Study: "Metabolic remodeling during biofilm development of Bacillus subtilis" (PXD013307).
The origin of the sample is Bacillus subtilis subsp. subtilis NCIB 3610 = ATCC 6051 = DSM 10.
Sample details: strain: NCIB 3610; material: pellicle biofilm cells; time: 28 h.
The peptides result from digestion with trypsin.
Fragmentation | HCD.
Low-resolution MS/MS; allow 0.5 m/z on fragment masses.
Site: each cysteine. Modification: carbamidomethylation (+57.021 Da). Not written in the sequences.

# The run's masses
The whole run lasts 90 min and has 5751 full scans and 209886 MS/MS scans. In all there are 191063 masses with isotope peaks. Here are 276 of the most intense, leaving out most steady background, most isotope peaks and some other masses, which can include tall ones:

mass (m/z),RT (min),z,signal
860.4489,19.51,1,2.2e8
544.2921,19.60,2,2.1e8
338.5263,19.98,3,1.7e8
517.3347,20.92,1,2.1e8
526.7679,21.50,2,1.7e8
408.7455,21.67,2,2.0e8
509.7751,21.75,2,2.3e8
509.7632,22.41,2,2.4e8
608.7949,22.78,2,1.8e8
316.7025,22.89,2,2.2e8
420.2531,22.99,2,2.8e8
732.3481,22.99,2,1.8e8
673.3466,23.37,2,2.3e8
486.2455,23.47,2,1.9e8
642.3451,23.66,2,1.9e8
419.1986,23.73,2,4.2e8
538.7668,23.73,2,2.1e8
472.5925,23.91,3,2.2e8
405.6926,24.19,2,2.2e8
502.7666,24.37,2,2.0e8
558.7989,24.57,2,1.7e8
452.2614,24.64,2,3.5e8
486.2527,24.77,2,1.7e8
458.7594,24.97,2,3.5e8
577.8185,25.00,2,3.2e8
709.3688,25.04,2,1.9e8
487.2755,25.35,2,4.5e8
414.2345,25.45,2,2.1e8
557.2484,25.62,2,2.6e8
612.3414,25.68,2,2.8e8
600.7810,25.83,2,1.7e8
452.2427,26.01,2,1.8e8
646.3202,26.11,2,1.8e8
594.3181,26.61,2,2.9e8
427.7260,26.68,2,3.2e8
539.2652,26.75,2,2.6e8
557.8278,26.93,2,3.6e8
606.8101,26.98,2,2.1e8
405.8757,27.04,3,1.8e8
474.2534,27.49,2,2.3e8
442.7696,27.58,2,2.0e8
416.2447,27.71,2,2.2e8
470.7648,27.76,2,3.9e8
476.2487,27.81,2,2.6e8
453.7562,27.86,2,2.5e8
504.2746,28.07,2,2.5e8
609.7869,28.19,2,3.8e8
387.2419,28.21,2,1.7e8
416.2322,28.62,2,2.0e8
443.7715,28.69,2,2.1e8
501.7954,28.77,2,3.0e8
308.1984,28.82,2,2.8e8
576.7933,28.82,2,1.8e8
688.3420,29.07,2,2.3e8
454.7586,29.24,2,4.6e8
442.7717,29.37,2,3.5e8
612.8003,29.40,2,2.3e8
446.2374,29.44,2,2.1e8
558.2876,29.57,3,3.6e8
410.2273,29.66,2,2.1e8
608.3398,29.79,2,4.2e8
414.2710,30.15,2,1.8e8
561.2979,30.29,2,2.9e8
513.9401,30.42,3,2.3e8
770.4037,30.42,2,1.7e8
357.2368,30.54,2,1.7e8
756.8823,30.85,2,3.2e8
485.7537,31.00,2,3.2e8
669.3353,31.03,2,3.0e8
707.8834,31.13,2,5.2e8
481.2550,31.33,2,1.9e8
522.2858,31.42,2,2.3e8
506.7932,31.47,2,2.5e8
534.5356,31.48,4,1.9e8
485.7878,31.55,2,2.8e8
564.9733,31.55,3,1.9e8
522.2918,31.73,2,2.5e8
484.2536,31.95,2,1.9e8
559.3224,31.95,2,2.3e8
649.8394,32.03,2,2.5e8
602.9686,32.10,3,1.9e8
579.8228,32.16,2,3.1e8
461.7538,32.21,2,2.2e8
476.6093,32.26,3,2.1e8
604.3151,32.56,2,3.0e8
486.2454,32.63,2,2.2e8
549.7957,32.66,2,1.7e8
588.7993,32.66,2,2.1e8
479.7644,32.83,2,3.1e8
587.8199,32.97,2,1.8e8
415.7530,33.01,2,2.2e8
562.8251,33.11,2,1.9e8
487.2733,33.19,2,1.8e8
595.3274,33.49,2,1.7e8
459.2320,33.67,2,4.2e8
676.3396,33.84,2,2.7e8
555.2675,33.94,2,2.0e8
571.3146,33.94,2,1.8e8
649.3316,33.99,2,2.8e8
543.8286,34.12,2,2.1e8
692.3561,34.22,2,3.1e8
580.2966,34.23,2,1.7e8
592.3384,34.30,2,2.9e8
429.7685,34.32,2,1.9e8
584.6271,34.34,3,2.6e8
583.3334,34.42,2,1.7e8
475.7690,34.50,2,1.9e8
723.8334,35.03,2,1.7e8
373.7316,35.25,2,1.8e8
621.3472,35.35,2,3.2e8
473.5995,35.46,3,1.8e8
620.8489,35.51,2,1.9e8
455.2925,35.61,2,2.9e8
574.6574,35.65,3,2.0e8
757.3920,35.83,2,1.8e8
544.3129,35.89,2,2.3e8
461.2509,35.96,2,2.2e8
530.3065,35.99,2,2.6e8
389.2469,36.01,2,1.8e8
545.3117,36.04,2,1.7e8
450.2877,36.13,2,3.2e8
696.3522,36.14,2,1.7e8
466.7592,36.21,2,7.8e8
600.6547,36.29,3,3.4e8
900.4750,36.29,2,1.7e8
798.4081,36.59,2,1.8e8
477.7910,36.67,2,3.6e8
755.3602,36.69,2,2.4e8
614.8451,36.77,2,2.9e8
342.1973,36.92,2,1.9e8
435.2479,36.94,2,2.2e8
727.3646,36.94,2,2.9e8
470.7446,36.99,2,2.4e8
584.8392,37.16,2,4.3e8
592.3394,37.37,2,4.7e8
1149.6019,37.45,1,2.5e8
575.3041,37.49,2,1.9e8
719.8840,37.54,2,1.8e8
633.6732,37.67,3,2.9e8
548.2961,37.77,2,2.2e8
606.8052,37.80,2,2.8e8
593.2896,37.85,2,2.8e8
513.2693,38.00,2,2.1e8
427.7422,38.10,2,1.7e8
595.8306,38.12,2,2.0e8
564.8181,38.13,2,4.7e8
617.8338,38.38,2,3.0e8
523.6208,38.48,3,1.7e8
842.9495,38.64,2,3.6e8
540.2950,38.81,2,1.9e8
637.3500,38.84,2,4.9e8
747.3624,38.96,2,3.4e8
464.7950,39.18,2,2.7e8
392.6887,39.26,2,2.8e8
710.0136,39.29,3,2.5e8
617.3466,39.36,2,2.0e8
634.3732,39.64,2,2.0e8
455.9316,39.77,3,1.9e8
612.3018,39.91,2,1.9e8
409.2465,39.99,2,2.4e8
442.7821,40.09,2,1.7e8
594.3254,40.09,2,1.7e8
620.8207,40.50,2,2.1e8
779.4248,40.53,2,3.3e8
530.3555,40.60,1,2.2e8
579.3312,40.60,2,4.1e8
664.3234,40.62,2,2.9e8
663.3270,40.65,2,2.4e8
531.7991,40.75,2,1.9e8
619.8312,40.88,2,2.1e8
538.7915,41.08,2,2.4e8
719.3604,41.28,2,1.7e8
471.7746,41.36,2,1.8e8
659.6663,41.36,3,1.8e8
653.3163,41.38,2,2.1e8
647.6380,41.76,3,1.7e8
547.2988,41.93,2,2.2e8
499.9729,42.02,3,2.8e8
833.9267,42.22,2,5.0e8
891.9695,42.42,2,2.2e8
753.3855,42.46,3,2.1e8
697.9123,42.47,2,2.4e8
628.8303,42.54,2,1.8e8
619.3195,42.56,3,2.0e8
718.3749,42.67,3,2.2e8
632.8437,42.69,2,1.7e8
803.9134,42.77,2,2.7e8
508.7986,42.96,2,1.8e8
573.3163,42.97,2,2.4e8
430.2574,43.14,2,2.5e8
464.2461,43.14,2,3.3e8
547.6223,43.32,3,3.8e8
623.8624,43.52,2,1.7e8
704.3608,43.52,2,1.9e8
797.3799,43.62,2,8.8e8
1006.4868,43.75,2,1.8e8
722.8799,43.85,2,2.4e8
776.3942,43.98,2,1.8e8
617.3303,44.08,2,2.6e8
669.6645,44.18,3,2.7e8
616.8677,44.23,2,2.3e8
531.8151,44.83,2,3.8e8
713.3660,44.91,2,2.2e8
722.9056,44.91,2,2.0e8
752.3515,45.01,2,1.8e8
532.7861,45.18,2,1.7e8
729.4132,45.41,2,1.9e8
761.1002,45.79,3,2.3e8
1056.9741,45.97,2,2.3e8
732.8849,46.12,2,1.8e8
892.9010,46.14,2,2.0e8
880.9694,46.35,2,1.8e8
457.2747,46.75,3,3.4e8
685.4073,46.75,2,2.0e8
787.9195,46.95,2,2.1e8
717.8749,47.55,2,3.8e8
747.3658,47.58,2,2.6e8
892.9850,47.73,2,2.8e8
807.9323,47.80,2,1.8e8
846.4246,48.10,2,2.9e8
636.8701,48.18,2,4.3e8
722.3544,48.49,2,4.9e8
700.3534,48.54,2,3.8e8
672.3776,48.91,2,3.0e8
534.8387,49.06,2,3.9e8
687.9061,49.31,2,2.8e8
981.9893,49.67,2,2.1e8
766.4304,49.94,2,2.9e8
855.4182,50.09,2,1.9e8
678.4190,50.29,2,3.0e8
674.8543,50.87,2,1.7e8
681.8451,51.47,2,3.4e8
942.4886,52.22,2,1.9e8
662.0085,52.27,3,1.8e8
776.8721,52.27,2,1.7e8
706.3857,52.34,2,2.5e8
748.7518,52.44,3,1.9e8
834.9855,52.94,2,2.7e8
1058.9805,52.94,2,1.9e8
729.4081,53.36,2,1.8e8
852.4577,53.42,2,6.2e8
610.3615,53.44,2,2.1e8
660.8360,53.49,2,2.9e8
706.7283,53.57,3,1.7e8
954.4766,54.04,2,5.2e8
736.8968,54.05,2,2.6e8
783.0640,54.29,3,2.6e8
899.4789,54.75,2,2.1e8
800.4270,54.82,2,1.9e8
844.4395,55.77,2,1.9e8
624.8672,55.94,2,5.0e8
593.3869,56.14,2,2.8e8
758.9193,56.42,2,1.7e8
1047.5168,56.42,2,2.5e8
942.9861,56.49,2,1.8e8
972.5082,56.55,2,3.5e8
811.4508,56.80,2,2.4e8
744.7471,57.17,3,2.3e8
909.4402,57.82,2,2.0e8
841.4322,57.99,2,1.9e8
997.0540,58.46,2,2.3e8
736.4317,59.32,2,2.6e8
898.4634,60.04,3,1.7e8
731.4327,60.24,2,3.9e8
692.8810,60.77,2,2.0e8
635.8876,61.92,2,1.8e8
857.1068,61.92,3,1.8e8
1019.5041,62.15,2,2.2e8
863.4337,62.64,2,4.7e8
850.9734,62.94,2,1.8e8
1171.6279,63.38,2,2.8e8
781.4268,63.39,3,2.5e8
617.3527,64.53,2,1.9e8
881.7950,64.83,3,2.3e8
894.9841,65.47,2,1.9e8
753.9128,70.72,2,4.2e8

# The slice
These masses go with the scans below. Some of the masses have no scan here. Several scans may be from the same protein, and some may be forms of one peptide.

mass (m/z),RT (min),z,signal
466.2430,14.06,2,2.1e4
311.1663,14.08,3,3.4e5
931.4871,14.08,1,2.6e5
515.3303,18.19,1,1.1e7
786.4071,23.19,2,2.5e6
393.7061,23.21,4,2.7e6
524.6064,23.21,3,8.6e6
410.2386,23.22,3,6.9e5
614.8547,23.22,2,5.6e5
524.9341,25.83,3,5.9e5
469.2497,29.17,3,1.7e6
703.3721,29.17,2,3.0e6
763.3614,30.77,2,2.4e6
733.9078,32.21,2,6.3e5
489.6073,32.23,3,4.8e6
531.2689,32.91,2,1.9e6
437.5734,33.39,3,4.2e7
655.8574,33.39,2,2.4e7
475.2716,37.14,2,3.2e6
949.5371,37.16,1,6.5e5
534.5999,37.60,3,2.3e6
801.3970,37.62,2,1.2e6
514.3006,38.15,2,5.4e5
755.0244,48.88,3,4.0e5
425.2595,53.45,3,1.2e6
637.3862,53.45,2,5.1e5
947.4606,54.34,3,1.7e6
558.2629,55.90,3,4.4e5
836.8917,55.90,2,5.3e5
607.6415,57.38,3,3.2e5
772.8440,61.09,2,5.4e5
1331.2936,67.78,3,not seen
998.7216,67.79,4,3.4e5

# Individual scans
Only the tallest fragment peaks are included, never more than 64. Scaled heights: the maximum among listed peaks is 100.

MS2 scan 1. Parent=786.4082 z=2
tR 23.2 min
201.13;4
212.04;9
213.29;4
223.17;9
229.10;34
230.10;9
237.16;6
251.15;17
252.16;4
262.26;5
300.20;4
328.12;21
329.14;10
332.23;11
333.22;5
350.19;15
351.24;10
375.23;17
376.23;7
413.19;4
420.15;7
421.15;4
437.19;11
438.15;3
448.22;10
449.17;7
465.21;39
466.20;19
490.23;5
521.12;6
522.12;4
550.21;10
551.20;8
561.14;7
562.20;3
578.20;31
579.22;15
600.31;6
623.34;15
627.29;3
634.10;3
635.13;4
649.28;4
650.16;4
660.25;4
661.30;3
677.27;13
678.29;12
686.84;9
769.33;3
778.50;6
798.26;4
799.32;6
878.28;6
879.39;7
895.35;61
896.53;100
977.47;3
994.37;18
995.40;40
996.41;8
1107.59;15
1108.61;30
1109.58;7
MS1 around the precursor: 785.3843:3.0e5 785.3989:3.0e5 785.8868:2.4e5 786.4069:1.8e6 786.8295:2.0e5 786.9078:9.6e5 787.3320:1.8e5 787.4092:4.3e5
Best match: NNVHLVPGNHDISR - 99%
Protein: Uncharacterized metallophosphoesterase-like protein YydB (yydB, Q45600)
Peak annotations:
895.35 y8
465.21 b4
229.10 b2
578.20 b5
328.12 b3
994.37 y9
375.23 y3
579.22 b5 13C
1107.59 y10
677.27 b6
437.19 a4
550.21 a5
448.22 b4-17 or y8^2
212.04 b2-17
878.28 y8-17
262.26 y2
490.23 y4
201.13 a2
798.26 y7
649.28 a6
300.20 a3
660.25 b6-17
977.47 y9-17
627.29 y5

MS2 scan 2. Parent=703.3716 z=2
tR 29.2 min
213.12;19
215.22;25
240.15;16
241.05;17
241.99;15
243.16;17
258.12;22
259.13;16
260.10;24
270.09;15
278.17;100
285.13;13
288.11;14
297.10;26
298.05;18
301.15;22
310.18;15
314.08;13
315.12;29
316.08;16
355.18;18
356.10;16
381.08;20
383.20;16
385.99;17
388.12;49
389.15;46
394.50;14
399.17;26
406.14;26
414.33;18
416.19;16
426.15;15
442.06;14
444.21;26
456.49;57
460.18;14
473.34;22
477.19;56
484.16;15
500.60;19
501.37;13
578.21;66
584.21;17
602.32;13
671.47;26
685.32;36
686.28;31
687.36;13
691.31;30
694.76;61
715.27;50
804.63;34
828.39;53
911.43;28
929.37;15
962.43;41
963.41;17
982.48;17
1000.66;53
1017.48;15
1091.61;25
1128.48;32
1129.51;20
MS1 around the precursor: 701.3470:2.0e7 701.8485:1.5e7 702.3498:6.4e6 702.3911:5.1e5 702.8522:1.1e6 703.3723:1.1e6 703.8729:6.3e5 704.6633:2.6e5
Best match: KGEEGTLLTAQMK - 99%
Protein: Uncharacterized metallophosphoesterase-like protein YydB (yydB, Q45600)
Peak annotations:
278.17 y2
578.21 y5
477.19 y4
828.39 b8
715.27 b7
388.12 y3-18
962.43 y9
1128.48 b11
691.31 y6
315.12 b3
911.43 b9-18
297.10 b3-18
406.14 y3
444.21 b4
1091.61 y10
260.10 y2-18
1129.51 b11 13C
982.48 b10-18
963.41 y9 13C
584.21 b6-18
416.19 a4
929.37 b9
484.16 b5-17
426.15 b4-18
460.18 y4-17
602.32 b6

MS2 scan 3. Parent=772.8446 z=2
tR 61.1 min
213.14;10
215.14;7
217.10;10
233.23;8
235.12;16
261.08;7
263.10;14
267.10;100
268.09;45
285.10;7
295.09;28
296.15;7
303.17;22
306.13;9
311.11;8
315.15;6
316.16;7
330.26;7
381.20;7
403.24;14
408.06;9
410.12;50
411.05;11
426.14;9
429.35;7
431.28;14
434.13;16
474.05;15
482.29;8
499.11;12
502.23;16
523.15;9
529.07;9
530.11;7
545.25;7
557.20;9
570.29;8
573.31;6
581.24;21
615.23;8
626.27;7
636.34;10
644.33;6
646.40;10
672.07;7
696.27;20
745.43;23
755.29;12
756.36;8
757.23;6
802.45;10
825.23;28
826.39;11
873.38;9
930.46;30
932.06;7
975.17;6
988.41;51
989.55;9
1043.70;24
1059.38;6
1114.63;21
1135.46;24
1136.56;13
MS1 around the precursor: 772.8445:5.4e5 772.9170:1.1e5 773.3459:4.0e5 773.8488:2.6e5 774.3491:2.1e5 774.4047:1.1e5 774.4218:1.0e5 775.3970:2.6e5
Best match: FFDFYEDFMGVK - 99%
Protein: Uncharacterized metallophosphoesterase-like protein YydB (yydB, Q45600)
Peak annotations:
267.10 a2
988.41 y8
410.12 b3
295.09 b2
825.23 y7
1135.46 y9
303.17 y3
581.24 y5
696.27 y6
434.13 y4
1136.56 y9 13C
411.05 b3 13C
826.39 y7 13C
557.20 b4
989.55 y8 13C
626.27 y10^2
285.10 y3-18

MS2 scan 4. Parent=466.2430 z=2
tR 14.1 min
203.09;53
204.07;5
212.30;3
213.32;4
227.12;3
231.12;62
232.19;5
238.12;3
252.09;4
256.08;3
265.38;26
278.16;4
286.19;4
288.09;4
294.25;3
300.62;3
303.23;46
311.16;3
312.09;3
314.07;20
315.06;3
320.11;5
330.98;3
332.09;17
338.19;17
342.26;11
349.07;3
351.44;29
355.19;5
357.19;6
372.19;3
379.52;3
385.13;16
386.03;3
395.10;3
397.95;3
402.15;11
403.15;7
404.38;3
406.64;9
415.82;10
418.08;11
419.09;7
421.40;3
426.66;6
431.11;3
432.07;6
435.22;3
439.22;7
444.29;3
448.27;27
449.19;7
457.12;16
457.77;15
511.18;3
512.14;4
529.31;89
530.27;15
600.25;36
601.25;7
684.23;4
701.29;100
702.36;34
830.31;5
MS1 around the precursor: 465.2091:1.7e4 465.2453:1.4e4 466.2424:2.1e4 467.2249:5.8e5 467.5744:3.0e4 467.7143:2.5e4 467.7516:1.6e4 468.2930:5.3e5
Best match: TETAPEKR - 90%
Protein: Tyrosine--tRNA ligase 1 (tyrS1, P22326)
Peak annotations:
701.29 y6
529.31 y4
231.12 b2
203.09 a2
303.23 y2
600.25 y5
702.36 y6 13C
351.44 y6^2
265.38 y4^2
314.07 b3-18
332.09 b3
457.12 precursor-18^2
385.13 b4-18
530.27 y4 13C
342.26 y6-18^2
415.82 y7^2
286.19 y2-17
511.18 y4-18
386.03 b4-18 13C

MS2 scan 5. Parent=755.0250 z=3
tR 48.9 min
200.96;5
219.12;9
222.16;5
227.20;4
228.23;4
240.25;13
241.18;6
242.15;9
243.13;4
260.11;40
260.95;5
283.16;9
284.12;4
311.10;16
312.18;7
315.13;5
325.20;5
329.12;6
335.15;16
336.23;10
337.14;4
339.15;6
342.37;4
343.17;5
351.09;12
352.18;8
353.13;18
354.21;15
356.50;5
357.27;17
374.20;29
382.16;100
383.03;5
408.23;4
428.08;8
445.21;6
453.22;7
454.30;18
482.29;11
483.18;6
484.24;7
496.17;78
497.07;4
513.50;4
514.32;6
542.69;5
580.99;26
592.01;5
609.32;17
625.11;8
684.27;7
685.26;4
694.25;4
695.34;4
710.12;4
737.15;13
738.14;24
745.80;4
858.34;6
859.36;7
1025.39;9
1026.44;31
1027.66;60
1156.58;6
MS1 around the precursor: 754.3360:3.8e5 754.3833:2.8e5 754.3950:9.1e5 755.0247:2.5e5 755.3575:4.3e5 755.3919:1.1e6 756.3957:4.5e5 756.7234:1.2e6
Best match: unassigned

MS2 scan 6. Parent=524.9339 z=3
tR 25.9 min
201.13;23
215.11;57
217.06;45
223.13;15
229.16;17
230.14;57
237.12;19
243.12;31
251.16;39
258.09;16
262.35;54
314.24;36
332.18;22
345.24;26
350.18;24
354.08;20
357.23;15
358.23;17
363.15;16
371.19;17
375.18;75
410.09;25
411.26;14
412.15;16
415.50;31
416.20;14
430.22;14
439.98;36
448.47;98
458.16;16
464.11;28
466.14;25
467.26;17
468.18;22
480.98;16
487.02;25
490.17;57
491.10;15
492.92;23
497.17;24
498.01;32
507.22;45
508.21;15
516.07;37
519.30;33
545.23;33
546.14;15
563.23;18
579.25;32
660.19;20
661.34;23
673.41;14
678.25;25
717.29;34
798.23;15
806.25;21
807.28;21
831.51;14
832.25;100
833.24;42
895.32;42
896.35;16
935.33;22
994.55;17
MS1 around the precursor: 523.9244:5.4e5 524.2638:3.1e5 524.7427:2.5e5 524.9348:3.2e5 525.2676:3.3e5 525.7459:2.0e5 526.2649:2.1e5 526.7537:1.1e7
Best match: NN[+0.9840]VHLVPGNHDISR - 50%; N[+0.9840]NVHLVPGNHDISR - 45%
Positional isomers that this scan does not fully resolve.
Protein: Uncharacterized metallophosphoesterase-like protein YydB (yydB, Q45600)
Peak annotations, taking the likeliest candidate:
832.25 b8
448.47 y8^2
375.18 y3
230.14 b2
490.17 y4
262.35 y2
895.32 y8
833.24 b8 13C
314.24 y5^2
579.25 b5
498.01 y9^2
415.50 y11^3
466.14 b4
678.25 b6
661.34 b6-17
358.23 y3-17
994.55 y9
371.19 y6^2
896.35 y8 13C
491.10 y4 13C
357.23 y3-18
798.23 y7

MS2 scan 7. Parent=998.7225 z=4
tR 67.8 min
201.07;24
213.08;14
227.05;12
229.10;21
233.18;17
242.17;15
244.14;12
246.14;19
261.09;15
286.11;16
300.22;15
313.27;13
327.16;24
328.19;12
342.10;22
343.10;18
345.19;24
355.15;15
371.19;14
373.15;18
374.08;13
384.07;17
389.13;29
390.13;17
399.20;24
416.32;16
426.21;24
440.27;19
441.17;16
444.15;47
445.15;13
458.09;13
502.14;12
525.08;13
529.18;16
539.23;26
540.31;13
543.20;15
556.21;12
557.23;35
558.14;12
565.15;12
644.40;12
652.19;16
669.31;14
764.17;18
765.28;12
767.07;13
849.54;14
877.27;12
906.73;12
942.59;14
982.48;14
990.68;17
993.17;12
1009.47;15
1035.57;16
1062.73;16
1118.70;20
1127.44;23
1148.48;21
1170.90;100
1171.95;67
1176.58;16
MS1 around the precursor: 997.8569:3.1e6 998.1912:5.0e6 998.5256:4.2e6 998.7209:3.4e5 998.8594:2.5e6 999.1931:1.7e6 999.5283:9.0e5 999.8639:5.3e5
Best match: DINPEFQIGAMVSHVPIYPFSSNPEDVMLAEEEMR - 90%
Protein: Aryl-phospho-beta-D-glucosidase BglA (bglA, P42973)
Peak annotations:
201.07 a2
229.10 b2
440.27 b4
764.17 y6
942.59 y16^2
877.27 y7

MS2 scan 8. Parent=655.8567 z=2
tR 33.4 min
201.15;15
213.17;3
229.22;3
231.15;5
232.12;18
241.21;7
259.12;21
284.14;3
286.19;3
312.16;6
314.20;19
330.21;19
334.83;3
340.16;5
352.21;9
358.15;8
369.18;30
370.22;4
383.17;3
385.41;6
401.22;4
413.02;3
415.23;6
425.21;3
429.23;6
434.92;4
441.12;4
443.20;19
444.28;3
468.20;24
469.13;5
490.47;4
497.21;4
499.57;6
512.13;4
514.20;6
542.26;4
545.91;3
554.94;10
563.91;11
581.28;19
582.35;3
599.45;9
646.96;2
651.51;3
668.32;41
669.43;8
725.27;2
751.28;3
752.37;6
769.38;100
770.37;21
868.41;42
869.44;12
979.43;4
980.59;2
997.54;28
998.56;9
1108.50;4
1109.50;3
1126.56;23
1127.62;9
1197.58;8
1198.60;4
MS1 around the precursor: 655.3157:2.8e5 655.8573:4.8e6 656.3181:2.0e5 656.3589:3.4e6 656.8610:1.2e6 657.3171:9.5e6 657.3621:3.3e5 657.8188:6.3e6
Best match: LAEEVTSLVHGR - 99%
Protein: Tyrosine--tRNA ligase 1 (tyrS1, P22326)
Peak annotations:
769.38 y7
868.41 y8
668.32 y6
369.18 y3
997.54 y9
468.20 y4
1126.56 y10
770.37 y7 13C
314.20 b3
581.28 y5
443.20 b4
232.12 y2
869.44 y8 13C
563.91 y10^2
554.94 y10-18^2
1127.62 y10 13C
599.45 y11^2
998.56 y9 13C
352.21 y3-17
1197.58 y11
669.43 y6 13C
415.23 a4
514.20 a5
752.37 y7-17
469.13 y4 13C
434.92 y8^2
370.22 y3 13C
542.26 b5
979.43 y9-18
1198.60 y11 13C
425.21 b4-18
286.19 a3
334.83 y6^2
582.35 y5 13C
444.28 b4 13C
646.96 precursor-18^2
980.59 y9-18 13C

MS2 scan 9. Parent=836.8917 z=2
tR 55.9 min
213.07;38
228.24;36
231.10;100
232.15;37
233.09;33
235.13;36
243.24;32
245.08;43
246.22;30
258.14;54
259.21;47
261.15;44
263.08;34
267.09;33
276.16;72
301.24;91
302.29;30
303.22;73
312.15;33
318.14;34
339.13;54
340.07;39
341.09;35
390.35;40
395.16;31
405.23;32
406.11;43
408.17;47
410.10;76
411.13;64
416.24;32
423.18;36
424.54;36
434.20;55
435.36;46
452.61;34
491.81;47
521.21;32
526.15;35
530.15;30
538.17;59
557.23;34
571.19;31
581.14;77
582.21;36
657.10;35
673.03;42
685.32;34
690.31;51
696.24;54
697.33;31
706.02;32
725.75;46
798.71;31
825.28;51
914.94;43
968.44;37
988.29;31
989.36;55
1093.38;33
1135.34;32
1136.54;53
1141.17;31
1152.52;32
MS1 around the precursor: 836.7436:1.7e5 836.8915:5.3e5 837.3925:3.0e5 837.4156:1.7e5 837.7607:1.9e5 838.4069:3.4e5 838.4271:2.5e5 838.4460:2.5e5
Relative to scan 3, this peptide measures about 128.09 Da heavier. The peaks in common include scan 3's y3, y4, y5, y6, y7, y8 and y9. Moved by the same mass: scan 3's b2 to 423.18 (b3 here), b3 to 538.17 (b4 here), b4 to 685.32 (b5 here).
Best match: KFFDFYEDFMGVK - 99%
Protein: Uncharacterized metallophosphoesterase-like protein YydB (yydB, Q45600)
Peak annotations:
581.14 y5
303.22 y3
276.16 b2
538.17 b4
434.20 y4
696.24 y6
825.28 y7
406.11 b3-17
423.18 b3
582.21 y5 13C
685.32 b5
1135.34 y9
988.29 y8
697.33 y6 13C
395.16 a3

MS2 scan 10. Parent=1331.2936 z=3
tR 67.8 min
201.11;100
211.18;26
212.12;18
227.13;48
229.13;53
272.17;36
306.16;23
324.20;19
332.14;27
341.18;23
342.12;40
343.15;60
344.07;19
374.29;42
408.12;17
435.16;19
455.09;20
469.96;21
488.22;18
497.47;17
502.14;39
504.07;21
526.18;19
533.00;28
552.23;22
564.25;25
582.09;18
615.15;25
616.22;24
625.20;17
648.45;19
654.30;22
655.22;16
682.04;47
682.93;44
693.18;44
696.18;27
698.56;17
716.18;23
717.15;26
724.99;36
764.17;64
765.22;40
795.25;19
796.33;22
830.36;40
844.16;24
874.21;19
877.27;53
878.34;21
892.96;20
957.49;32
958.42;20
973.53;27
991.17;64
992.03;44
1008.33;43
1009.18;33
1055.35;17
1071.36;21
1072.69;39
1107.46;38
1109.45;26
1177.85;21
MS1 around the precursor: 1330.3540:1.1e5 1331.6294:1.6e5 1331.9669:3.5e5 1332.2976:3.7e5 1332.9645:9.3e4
The same neutral mass as scan 7, in a different charge state and at about the same time. Shared peaks include that scan's b2, y6 and y7.
Best match: DINPEFQIGAMVSHVPIYPFSSNPEDVMLAEEEMR - 99%
Protein: Aryl-phospho-beta-D-glucosidase BglA (bglA, P42973)
Peak annotations:
201.11 a2
991.17 y17^2
764.17 y6
343.15 b3
877.27 y7
229.13 b2
693.18 y5
1008.33 y8
765.22 y6 13C
1072.69 y18^2
1107.46 y9
724.99 y12^2
1009.18 y8 13C
957.49 b8
564.25 y4
844.16 b7
306.16 y2
716.18 b6
552.23 b5-17
878.34 y7 13C
1177.85 y20^2
958.42 b8 13C
435.16 y3
1055.35 b19^2

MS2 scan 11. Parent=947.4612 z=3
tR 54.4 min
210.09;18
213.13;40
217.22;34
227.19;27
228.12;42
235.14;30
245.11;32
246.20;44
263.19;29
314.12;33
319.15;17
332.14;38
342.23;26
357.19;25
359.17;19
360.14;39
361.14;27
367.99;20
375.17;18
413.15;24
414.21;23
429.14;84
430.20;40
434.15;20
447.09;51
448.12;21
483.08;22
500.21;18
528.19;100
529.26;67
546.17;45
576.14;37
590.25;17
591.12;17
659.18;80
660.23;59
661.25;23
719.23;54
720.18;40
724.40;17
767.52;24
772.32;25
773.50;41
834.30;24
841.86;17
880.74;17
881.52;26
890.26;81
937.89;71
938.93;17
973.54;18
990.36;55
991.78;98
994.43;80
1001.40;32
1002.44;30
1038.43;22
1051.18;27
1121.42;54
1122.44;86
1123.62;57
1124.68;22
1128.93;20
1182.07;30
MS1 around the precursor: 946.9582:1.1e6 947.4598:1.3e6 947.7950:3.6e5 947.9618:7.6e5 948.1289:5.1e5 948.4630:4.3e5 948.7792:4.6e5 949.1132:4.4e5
Best match: ESDFDFLLLTGDIAHKGDVYNEDVK - 95%
Protein: Uncharacterized metallophosphoesterase-like protein YydB (yydB, Q45600)
Peak annotations:
659.18 b18^3
994.43 y18^2
937.89 y17^2
246.20 y2
228.12 y2-18
332.14 b3
217.22 b2
314.12 b3-18
1182.07 y21^2
767.52 y6
1038.43 y9
880.74 y16^2

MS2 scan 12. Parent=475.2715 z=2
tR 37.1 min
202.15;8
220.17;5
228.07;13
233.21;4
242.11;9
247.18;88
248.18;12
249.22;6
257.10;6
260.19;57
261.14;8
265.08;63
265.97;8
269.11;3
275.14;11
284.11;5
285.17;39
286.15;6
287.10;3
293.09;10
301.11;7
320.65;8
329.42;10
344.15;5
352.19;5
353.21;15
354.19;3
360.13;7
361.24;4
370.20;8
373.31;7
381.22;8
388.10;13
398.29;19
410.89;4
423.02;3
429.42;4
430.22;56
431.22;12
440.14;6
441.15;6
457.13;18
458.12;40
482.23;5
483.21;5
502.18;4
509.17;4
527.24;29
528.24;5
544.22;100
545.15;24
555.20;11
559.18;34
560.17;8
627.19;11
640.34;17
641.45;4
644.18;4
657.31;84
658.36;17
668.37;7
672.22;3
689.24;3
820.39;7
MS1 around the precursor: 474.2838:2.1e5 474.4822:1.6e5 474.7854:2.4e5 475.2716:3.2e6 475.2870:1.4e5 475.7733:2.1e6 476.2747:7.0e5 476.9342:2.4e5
Best match: EYLNGIIK - 99%
Protein: Uncharacterized metallophosphoesterase-like protein YydB (yydB, Q45600)
Peak annotations:
544.22 y5
657.31 y6
265.08 a2
260.19 y2
430.22 y4
559.18 b5-18
527.24 y5-17
545.15 y5 13C
658.36 y6 13C
640.34 y6-17
388.10 b3-18
431.22 y4 13C
275.14 b2-18
329.42 y6^2
293.09 b2
242.11 y2-18
820.39 y7
373.31 y3
528.24 y5-17 13C
641.45 y6-17 13C
502.18 b4-18
672.22 b6-18

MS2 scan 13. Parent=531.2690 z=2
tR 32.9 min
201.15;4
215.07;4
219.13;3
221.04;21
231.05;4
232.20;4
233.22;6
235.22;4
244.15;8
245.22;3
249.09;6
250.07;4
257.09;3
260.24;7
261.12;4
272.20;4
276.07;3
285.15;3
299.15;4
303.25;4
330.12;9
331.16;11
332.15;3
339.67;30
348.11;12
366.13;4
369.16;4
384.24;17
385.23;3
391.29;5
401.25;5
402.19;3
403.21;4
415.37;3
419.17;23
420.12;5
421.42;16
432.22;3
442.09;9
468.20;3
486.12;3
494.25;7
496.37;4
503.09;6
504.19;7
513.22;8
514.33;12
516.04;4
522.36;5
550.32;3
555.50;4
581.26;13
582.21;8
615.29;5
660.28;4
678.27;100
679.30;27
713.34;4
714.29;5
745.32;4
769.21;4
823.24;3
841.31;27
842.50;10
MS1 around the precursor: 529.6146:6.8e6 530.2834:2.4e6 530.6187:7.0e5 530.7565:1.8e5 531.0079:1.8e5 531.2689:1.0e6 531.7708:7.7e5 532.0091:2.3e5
Best match: GYYPSYALK - 99%
Protein: Aryl-phospho-beta-D-glucosidase BglA (bglA, P42973)
Peak annotations:
678.27 y6
339.67 y6^2
841.31 y7
679.30 y6 13C
221.04 b2
384.24 b3
421.42 y7^2
581.26 y5
331.16 y3
842.50 y7 13C
494.25 y4
260.24 y2
366.13 b3-18
660.28 y6-18
385.23 b3 13C

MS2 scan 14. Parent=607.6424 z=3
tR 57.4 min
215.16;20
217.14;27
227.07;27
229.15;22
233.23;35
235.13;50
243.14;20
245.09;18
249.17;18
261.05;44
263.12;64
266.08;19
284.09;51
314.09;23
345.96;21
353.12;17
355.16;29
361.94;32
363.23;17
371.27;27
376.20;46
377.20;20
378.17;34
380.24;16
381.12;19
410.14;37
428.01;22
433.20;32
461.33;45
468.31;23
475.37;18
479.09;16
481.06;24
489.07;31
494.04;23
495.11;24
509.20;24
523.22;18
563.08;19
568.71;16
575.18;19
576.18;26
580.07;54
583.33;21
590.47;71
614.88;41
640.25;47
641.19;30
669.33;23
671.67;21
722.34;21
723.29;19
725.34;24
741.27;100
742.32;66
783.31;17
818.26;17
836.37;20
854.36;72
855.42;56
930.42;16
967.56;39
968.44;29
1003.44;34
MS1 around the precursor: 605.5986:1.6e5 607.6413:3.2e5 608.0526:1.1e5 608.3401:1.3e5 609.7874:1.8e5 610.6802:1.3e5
Best match: ESDFDFLLLTGDIAHK - 99%
Protein: Uncharacterized metallophosphoesterase-like protein YydB (yydB, Q45600)
Peak annotations:
741.27 b6 or y7
854.36 b7 or y8
284.09 y2
640.25 y6
967.56 y9
410.14 y11^3
968.44 y9 13C
355.16 y3
217.14 b2
371.27 y7^2 or b6^2
576.18 b5-18
314.09 b3-18
468.31 y4
583.33 y5
266.08 y2-18
475.37 b8-18^2 or y9-18^2
479.09 b4

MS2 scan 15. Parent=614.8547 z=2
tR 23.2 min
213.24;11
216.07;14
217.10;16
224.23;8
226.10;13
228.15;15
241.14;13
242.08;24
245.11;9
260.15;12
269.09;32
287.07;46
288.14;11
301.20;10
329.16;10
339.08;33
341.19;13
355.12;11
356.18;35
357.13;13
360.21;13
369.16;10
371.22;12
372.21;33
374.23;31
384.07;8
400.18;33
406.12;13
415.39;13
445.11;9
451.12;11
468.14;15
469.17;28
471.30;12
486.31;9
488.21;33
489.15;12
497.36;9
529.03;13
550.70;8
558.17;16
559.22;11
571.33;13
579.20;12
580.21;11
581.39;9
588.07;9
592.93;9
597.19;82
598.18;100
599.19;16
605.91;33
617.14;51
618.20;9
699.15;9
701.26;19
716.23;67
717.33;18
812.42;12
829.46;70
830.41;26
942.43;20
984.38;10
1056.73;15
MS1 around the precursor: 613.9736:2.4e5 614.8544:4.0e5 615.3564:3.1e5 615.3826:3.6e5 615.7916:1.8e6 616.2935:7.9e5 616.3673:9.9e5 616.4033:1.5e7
Best match: ATNILVEGQRK - 99%
Protein: Uncharacterized metallophosphoesterase-like protein YydB (yydB, Q45600)
Peak annotations:
829.46 y7
716.23 y6
617.14 y5
287.07 b3
372.21 a4
488.21 y4
605.91 precursor-18^2
400.18 b4
269.09 b3-18
830.41 y7 13C
942.43 y8
717.33 y6 13C
1056.73 y9
415.39 y7^2
529.03 y9^2
812.42 y7-17
489.15 y4 13C
618.20 y5 13C

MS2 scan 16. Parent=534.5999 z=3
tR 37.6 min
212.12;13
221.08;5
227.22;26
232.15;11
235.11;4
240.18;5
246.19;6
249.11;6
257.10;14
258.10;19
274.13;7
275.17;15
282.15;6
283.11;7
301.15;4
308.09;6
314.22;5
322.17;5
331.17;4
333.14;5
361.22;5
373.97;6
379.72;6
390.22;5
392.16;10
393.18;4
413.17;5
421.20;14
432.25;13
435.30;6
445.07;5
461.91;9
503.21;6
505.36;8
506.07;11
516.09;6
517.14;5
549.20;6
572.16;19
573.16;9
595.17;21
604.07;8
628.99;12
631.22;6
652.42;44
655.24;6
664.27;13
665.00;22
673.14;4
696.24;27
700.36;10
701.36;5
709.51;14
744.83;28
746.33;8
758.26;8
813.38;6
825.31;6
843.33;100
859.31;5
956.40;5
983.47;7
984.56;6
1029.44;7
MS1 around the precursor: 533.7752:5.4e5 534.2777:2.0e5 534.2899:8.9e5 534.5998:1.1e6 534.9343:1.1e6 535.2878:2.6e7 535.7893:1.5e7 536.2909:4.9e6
Best match: SPNPSEMLDKLDQK - 99%
Protein: Uncharacterized metallophosphoesterase-like protein YydB (yydB, Q45600)
Peak annotations:
652.42 y11^2
258.10 y2-17
275.17 y2
709.51 y12^2
421.20 y7-18^2
257.10 y2-18
664.27 b12^2
700.36 y12-18^2
746.33 y6
604.07 y10^2
282.15 b3-17
503.21 y4
390.22 y3

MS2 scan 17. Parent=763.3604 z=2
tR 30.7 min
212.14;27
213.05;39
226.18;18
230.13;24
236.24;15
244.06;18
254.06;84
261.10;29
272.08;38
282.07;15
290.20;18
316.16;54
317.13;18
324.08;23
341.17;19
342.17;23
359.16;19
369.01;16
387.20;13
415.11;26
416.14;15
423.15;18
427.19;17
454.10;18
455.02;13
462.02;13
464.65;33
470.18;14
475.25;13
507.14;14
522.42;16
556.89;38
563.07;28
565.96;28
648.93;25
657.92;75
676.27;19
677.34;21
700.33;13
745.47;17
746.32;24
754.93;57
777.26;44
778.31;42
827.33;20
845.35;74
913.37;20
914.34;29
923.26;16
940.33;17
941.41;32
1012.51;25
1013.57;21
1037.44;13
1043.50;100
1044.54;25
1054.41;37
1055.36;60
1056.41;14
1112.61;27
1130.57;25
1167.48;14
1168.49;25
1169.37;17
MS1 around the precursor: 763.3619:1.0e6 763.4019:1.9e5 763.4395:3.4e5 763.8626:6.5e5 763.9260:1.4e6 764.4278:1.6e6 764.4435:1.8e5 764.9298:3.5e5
Best match: QTEINYTLSGEDR - 99%
Protein: Tyrosine--tRNA ligase 1 (tyrS1, P22326)
Peak annotations:
777.26 y7
213.05 b2-17
1054.41 y9
563.07 y5
212.14 b2-18
648.93 y11^2
230.13 b2
342.17 b3-17
676.27 y6
359.16 b3
341.17 b3-18
454.10 b4-18
290.20 y2
940.33 y8
1167.48 y10

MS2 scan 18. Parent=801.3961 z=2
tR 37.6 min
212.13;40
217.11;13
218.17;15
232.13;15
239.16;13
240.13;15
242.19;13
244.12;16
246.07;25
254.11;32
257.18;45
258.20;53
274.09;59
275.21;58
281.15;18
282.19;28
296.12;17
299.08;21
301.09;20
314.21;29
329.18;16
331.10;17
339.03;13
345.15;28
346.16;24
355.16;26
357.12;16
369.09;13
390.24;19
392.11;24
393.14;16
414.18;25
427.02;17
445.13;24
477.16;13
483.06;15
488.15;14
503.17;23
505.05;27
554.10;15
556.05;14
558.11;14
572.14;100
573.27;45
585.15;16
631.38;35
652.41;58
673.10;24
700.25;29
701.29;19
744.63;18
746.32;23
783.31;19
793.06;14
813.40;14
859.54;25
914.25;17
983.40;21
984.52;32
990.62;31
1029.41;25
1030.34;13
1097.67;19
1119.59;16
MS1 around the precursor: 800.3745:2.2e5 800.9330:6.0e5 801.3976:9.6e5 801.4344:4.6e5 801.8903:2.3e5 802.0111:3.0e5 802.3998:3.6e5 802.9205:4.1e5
The same neutral mass as scan 16, in a different charge state and at about the same time. The peaks in common include that scan's y3, y4, y6 and y11^2.
Best match: SPNPSEMLDKLDQK - 99%
Protein: Uncharacterized metallophosphoesterase-like protein YydB (yydB, Q45600)
Peak annotations:
652.41 y11^2
258.20 y2-17
257.18 y2-18
631.38 y5
990.62 y8
282.19 b3-17
859.54 y7
746.32 y6
503.17 y4
299.08 b3
390.24 y3
281.15 b3-18
1119.59 y9
483.06 b5

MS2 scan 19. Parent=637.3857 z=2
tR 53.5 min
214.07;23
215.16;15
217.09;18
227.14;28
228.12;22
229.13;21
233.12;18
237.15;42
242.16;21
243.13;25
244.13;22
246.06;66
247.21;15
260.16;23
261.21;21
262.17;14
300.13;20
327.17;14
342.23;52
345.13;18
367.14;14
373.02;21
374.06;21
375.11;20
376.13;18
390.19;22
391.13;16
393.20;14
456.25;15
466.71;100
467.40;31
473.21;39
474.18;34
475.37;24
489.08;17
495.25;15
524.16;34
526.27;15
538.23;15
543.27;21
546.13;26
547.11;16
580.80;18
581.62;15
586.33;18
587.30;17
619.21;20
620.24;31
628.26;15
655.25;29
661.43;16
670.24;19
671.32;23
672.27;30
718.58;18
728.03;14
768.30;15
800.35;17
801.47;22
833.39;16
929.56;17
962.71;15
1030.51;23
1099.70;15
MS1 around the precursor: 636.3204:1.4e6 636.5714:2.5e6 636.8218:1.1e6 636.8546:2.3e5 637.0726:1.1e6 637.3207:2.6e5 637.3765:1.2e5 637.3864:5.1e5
Best match: LLDFIEVLRR - 99%
Protein: Uncharacterized metallophosphoesterase-like protein YydB (yydB, Q45600)
Peak annotations:
466.71 y7^2
342.23 b3
524.16 y8^2
672.27 y5
227.14 b2
1030.51 y8-17
543.27 y4
580.80 y9^2
489.08 b4
526.27 y4-17
1099.70 b9
628.26 precursor-18^2
393.20 y6^2

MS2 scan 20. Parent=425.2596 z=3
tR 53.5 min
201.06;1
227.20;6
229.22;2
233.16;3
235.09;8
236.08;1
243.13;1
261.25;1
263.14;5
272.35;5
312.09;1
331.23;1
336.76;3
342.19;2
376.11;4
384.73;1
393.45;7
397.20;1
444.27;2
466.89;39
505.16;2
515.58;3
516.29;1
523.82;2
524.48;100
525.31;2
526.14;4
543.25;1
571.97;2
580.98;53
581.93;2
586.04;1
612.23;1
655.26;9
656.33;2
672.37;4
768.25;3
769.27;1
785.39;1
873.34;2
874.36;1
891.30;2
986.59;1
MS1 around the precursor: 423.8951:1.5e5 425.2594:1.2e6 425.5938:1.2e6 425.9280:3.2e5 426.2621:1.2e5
Same neutral mass as scan 19, in a different charge state and at about the same time. Recurring here: scan 19's b2, y5, y6^2, y7^2, y8^2 and y9^2.
Best match: LLDFIEVLRR - 99%
Protein: Uncharacterized metallophosphoesterase-like protein YydB (yydB, Q45600)
Peak annotations:
524.48 y8^2
580.98 y9^2
466.89 y7^2
655.26 y5-17
393.45 y6^2
227.20 b2
272.35 y4^2
672.37 y5
336.76 y5^2
656.33 y5-17 13C

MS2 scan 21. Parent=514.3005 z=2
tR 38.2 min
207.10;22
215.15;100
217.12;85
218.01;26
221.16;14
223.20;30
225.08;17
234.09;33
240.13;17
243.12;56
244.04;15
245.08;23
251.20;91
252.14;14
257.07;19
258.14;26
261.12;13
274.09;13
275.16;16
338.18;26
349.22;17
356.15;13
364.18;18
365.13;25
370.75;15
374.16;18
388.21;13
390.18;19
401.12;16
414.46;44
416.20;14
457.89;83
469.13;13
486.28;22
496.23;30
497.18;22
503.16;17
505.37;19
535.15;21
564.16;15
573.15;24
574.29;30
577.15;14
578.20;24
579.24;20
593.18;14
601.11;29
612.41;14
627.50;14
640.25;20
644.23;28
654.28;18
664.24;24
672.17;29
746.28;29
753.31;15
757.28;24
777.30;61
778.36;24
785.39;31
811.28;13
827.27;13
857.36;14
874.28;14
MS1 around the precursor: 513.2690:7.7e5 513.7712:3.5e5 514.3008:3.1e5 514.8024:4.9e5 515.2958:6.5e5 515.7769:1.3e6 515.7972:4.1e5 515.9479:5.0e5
Best match: LHLEFLQK - 99%
Protein: Uncharacterized protein YwqB (ywqB, P96714)
Peak annotations:
251.20 b2
457.89 y7^2
777.30 y6
223.20 a2
664.24 y5
778.36 y6 13C
535.15 y4
640.25 b5
257.07 y2-18
505.37 precursor-18^2
364.18 b3
275.16 y2
753.31 b6
388.21 y3

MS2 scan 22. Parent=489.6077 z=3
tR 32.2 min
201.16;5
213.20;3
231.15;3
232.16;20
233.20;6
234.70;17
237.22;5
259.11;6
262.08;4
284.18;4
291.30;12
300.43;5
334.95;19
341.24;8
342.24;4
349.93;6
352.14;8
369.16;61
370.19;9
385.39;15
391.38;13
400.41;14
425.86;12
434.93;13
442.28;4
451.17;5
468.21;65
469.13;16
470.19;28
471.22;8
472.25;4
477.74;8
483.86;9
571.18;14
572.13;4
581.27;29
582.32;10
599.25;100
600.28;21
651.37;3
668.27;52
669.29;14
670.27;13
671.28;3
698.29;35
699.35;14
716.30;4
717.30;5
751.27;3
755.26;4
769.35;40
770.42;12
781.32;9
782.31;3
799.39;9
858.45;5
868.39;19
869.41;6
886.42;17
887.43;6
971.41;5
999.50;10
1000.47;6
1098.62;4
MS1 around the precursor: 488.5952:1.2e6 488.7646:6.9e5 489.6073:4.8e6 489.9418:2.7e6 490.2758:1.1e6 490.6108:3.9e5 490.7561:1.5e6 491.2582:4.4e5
Against scan 8, this peptide measures about 156.10 Da heavier. Shared peaks include scan 8's y2, y3, y4, y5, y6, y6^2, y7 and y8. Shifted by that mass: that scan's b3 to 470.19 (b4 here), b5 to 698.29 (b6 here).
Best match: RLAEEVTSLVHGR - 99%
Protein: Tyrosine--tRNA ligase 1 (tyrS1, P22326)
Peak annotations:
599.25 b5 or y11^2
468.21 y4
369.16 y3
668.27 y6
769.35 y7
698.29 b6
581.27 y5
470.19 b4
232.16 y2
334.95 y6^2
868.39 y8
886.42 b8
234.70 y4^2
469.13 y4 13C
385.39 y7^2
699.35 b6 13C
400.41 b7^2
669.29 y6 13C
391.38 b7-18^2
434.93 y8^2 or b8-18^2
291.30 y5^2 or b5-18^2
770.42 y7 13C
999.50 b9
582.32 y5 13C
483.86 precursor-18^3
799.39 b7
370.19 y3 13C
781.32 b7-18
341.24 b3
352.14 y3-17
471.22 b4 13C
887.43 b8 13C
1000.47 b9 13C
451.17 y4-17
1098.62 b10

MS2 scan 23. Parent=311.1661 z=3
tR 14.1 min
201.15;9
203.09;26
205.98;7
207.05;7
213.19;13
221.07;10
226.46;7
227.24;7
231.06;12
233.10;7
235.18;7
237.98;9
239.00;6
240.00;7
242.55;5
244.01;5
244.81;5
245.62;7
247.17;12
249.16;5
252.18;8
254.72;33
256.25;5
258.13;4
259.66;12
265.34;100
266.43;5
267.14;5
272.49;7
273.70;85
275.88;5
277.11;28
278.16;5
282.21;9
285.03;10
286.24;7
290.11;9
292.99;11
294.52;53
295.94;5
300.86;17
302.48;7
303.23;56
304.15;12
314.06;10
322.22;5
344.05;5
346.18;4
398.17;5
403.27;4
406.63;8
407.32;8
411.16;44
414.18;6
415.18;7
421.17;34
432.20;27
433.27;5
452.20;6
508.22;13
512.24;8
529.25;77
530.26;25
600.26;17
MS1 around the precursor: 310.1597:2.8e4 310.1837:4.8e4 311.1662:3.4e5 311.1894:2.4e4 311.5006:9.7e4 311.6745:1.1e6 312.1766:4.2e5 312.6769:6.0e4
The same neutral mass as scan 4, at another charge and at about the same time. The peaks in common include scan 4's b2, y2, y4, y4^2 and y5.
Best match: TETAPEKR - 98%
Protein: Tyrosine--tRNA ligase 1 (tyrS1, P22326)
Peak annotations:
265.34 y4^2
529.25 y4
303.23 y2
432.20 y3
203.09 a2
530.26 y4 13C
300.86 y5^2
600.26 y5
231.06 b2
314.06 b3-18
414.18 y3-18
433.27 y3 13C

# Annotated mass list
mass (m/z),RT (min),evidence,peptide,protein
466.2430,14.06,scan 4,TETAPEKR,tyrS1
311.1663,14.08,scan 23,TETAPEKR,tyrS1
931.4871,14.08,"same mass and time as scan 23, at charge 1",TETAPEKR,tyrS1
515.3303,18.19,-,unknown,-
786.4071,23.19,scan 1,NNVHLVPGNHDISR,yydB
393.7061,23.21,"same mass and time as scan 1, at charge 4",NNVHLVPGNHDISR,yydB
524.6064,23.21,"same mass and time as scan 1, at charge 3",NNVHLVPGNHDISR,yydB
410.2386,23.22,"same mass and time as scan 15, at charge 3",ATNILVEGQRK,yydB
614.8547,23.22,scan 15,ATNILVEGQRK,yydB
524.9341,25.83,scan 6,NN[+0.9840]VHLVPGNHDISR (site uncertain),yydB
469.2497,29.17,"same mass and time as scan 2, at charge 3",KGEEGTLLTAQMK,yydB
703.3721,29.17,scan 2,KGEEGTLLTAQMK,yydB
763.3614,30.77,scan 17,QTEINYTLSGEDR,tyrS1
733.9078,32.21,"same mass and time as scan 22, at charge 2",RLAEEVTSLVHGR,tyrS1
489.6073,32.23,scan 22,RLAEEVTSLVHGR,tyrS1
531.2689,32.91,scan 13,GYYPSYALK,bglA
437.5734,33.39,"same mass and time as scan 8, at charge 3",LAEEVTSLVHGR,tyrS1
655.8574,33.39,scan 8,LAEEVTSLVHGR,tyrS1
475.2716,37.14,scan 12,EYLNGIIK,yydB
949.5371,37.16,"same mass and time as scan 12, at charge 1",EYLNGIIK,yydB
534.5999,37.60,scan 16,SPNPSEMLDKLDQK,yydB
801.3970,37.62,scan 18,SPNPSEMLDKLDQK,yydB
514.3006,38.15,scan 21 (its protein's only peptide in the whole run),LHLEFLQK,ywqB (rests on one peptide)
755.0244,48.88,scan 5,unknown,-
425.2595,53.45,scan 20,LLDFIEVLRR,yydB
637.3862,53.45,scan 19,LLDFIEVLRR,yydB
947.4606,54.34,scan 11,ESDFDFLLLTGDIAHKGDVYNEDVK,yydB
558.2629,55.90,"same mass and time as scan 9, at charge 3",KFFDFYEDFMGVK,yydB
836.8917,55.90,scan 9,KFFDFYEDFMGVK,yydB
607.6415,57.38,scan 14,ESDFDFLLLTGDIAHK,yydB
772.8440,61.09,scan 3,FFDFYEDFMGVK,yydB
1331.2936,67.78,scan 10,DINPEFQIGAMVSHVPIYPFSSNPEDVMLAEEEMR,bglA
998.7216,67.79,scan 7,DINPEFQIGAMVSHVPIYPFSSNPEDVMLAEEEMR,bglA

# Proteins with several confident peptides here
- Scans 1, 2, 3, 6, 9, 11, 12, 14, 15, 16, 18, 19 and 20: 10 peptides of Uncharacterized metallophosphoesterase-like protein YydB (yydB, Q45600). These scans cover residues 27-69, 76-89, 103-139 and 168-180 of its 481 residues.
- Scans 4, 8, 17, 22 and 23: 4 peptides of Tyrosine--tRNA ligase 1 (tyrS1, P22326). These scans cover residues 287-294, 299-311 and 389-401 of its 422 residues.
- Scans 7, 10 and 13: 2 peptides of Aryl-phospho-beta-D-glucosidase BglA (bglA, P42973). These scans cover residues 227-261 and 273-281 of its 479 residues.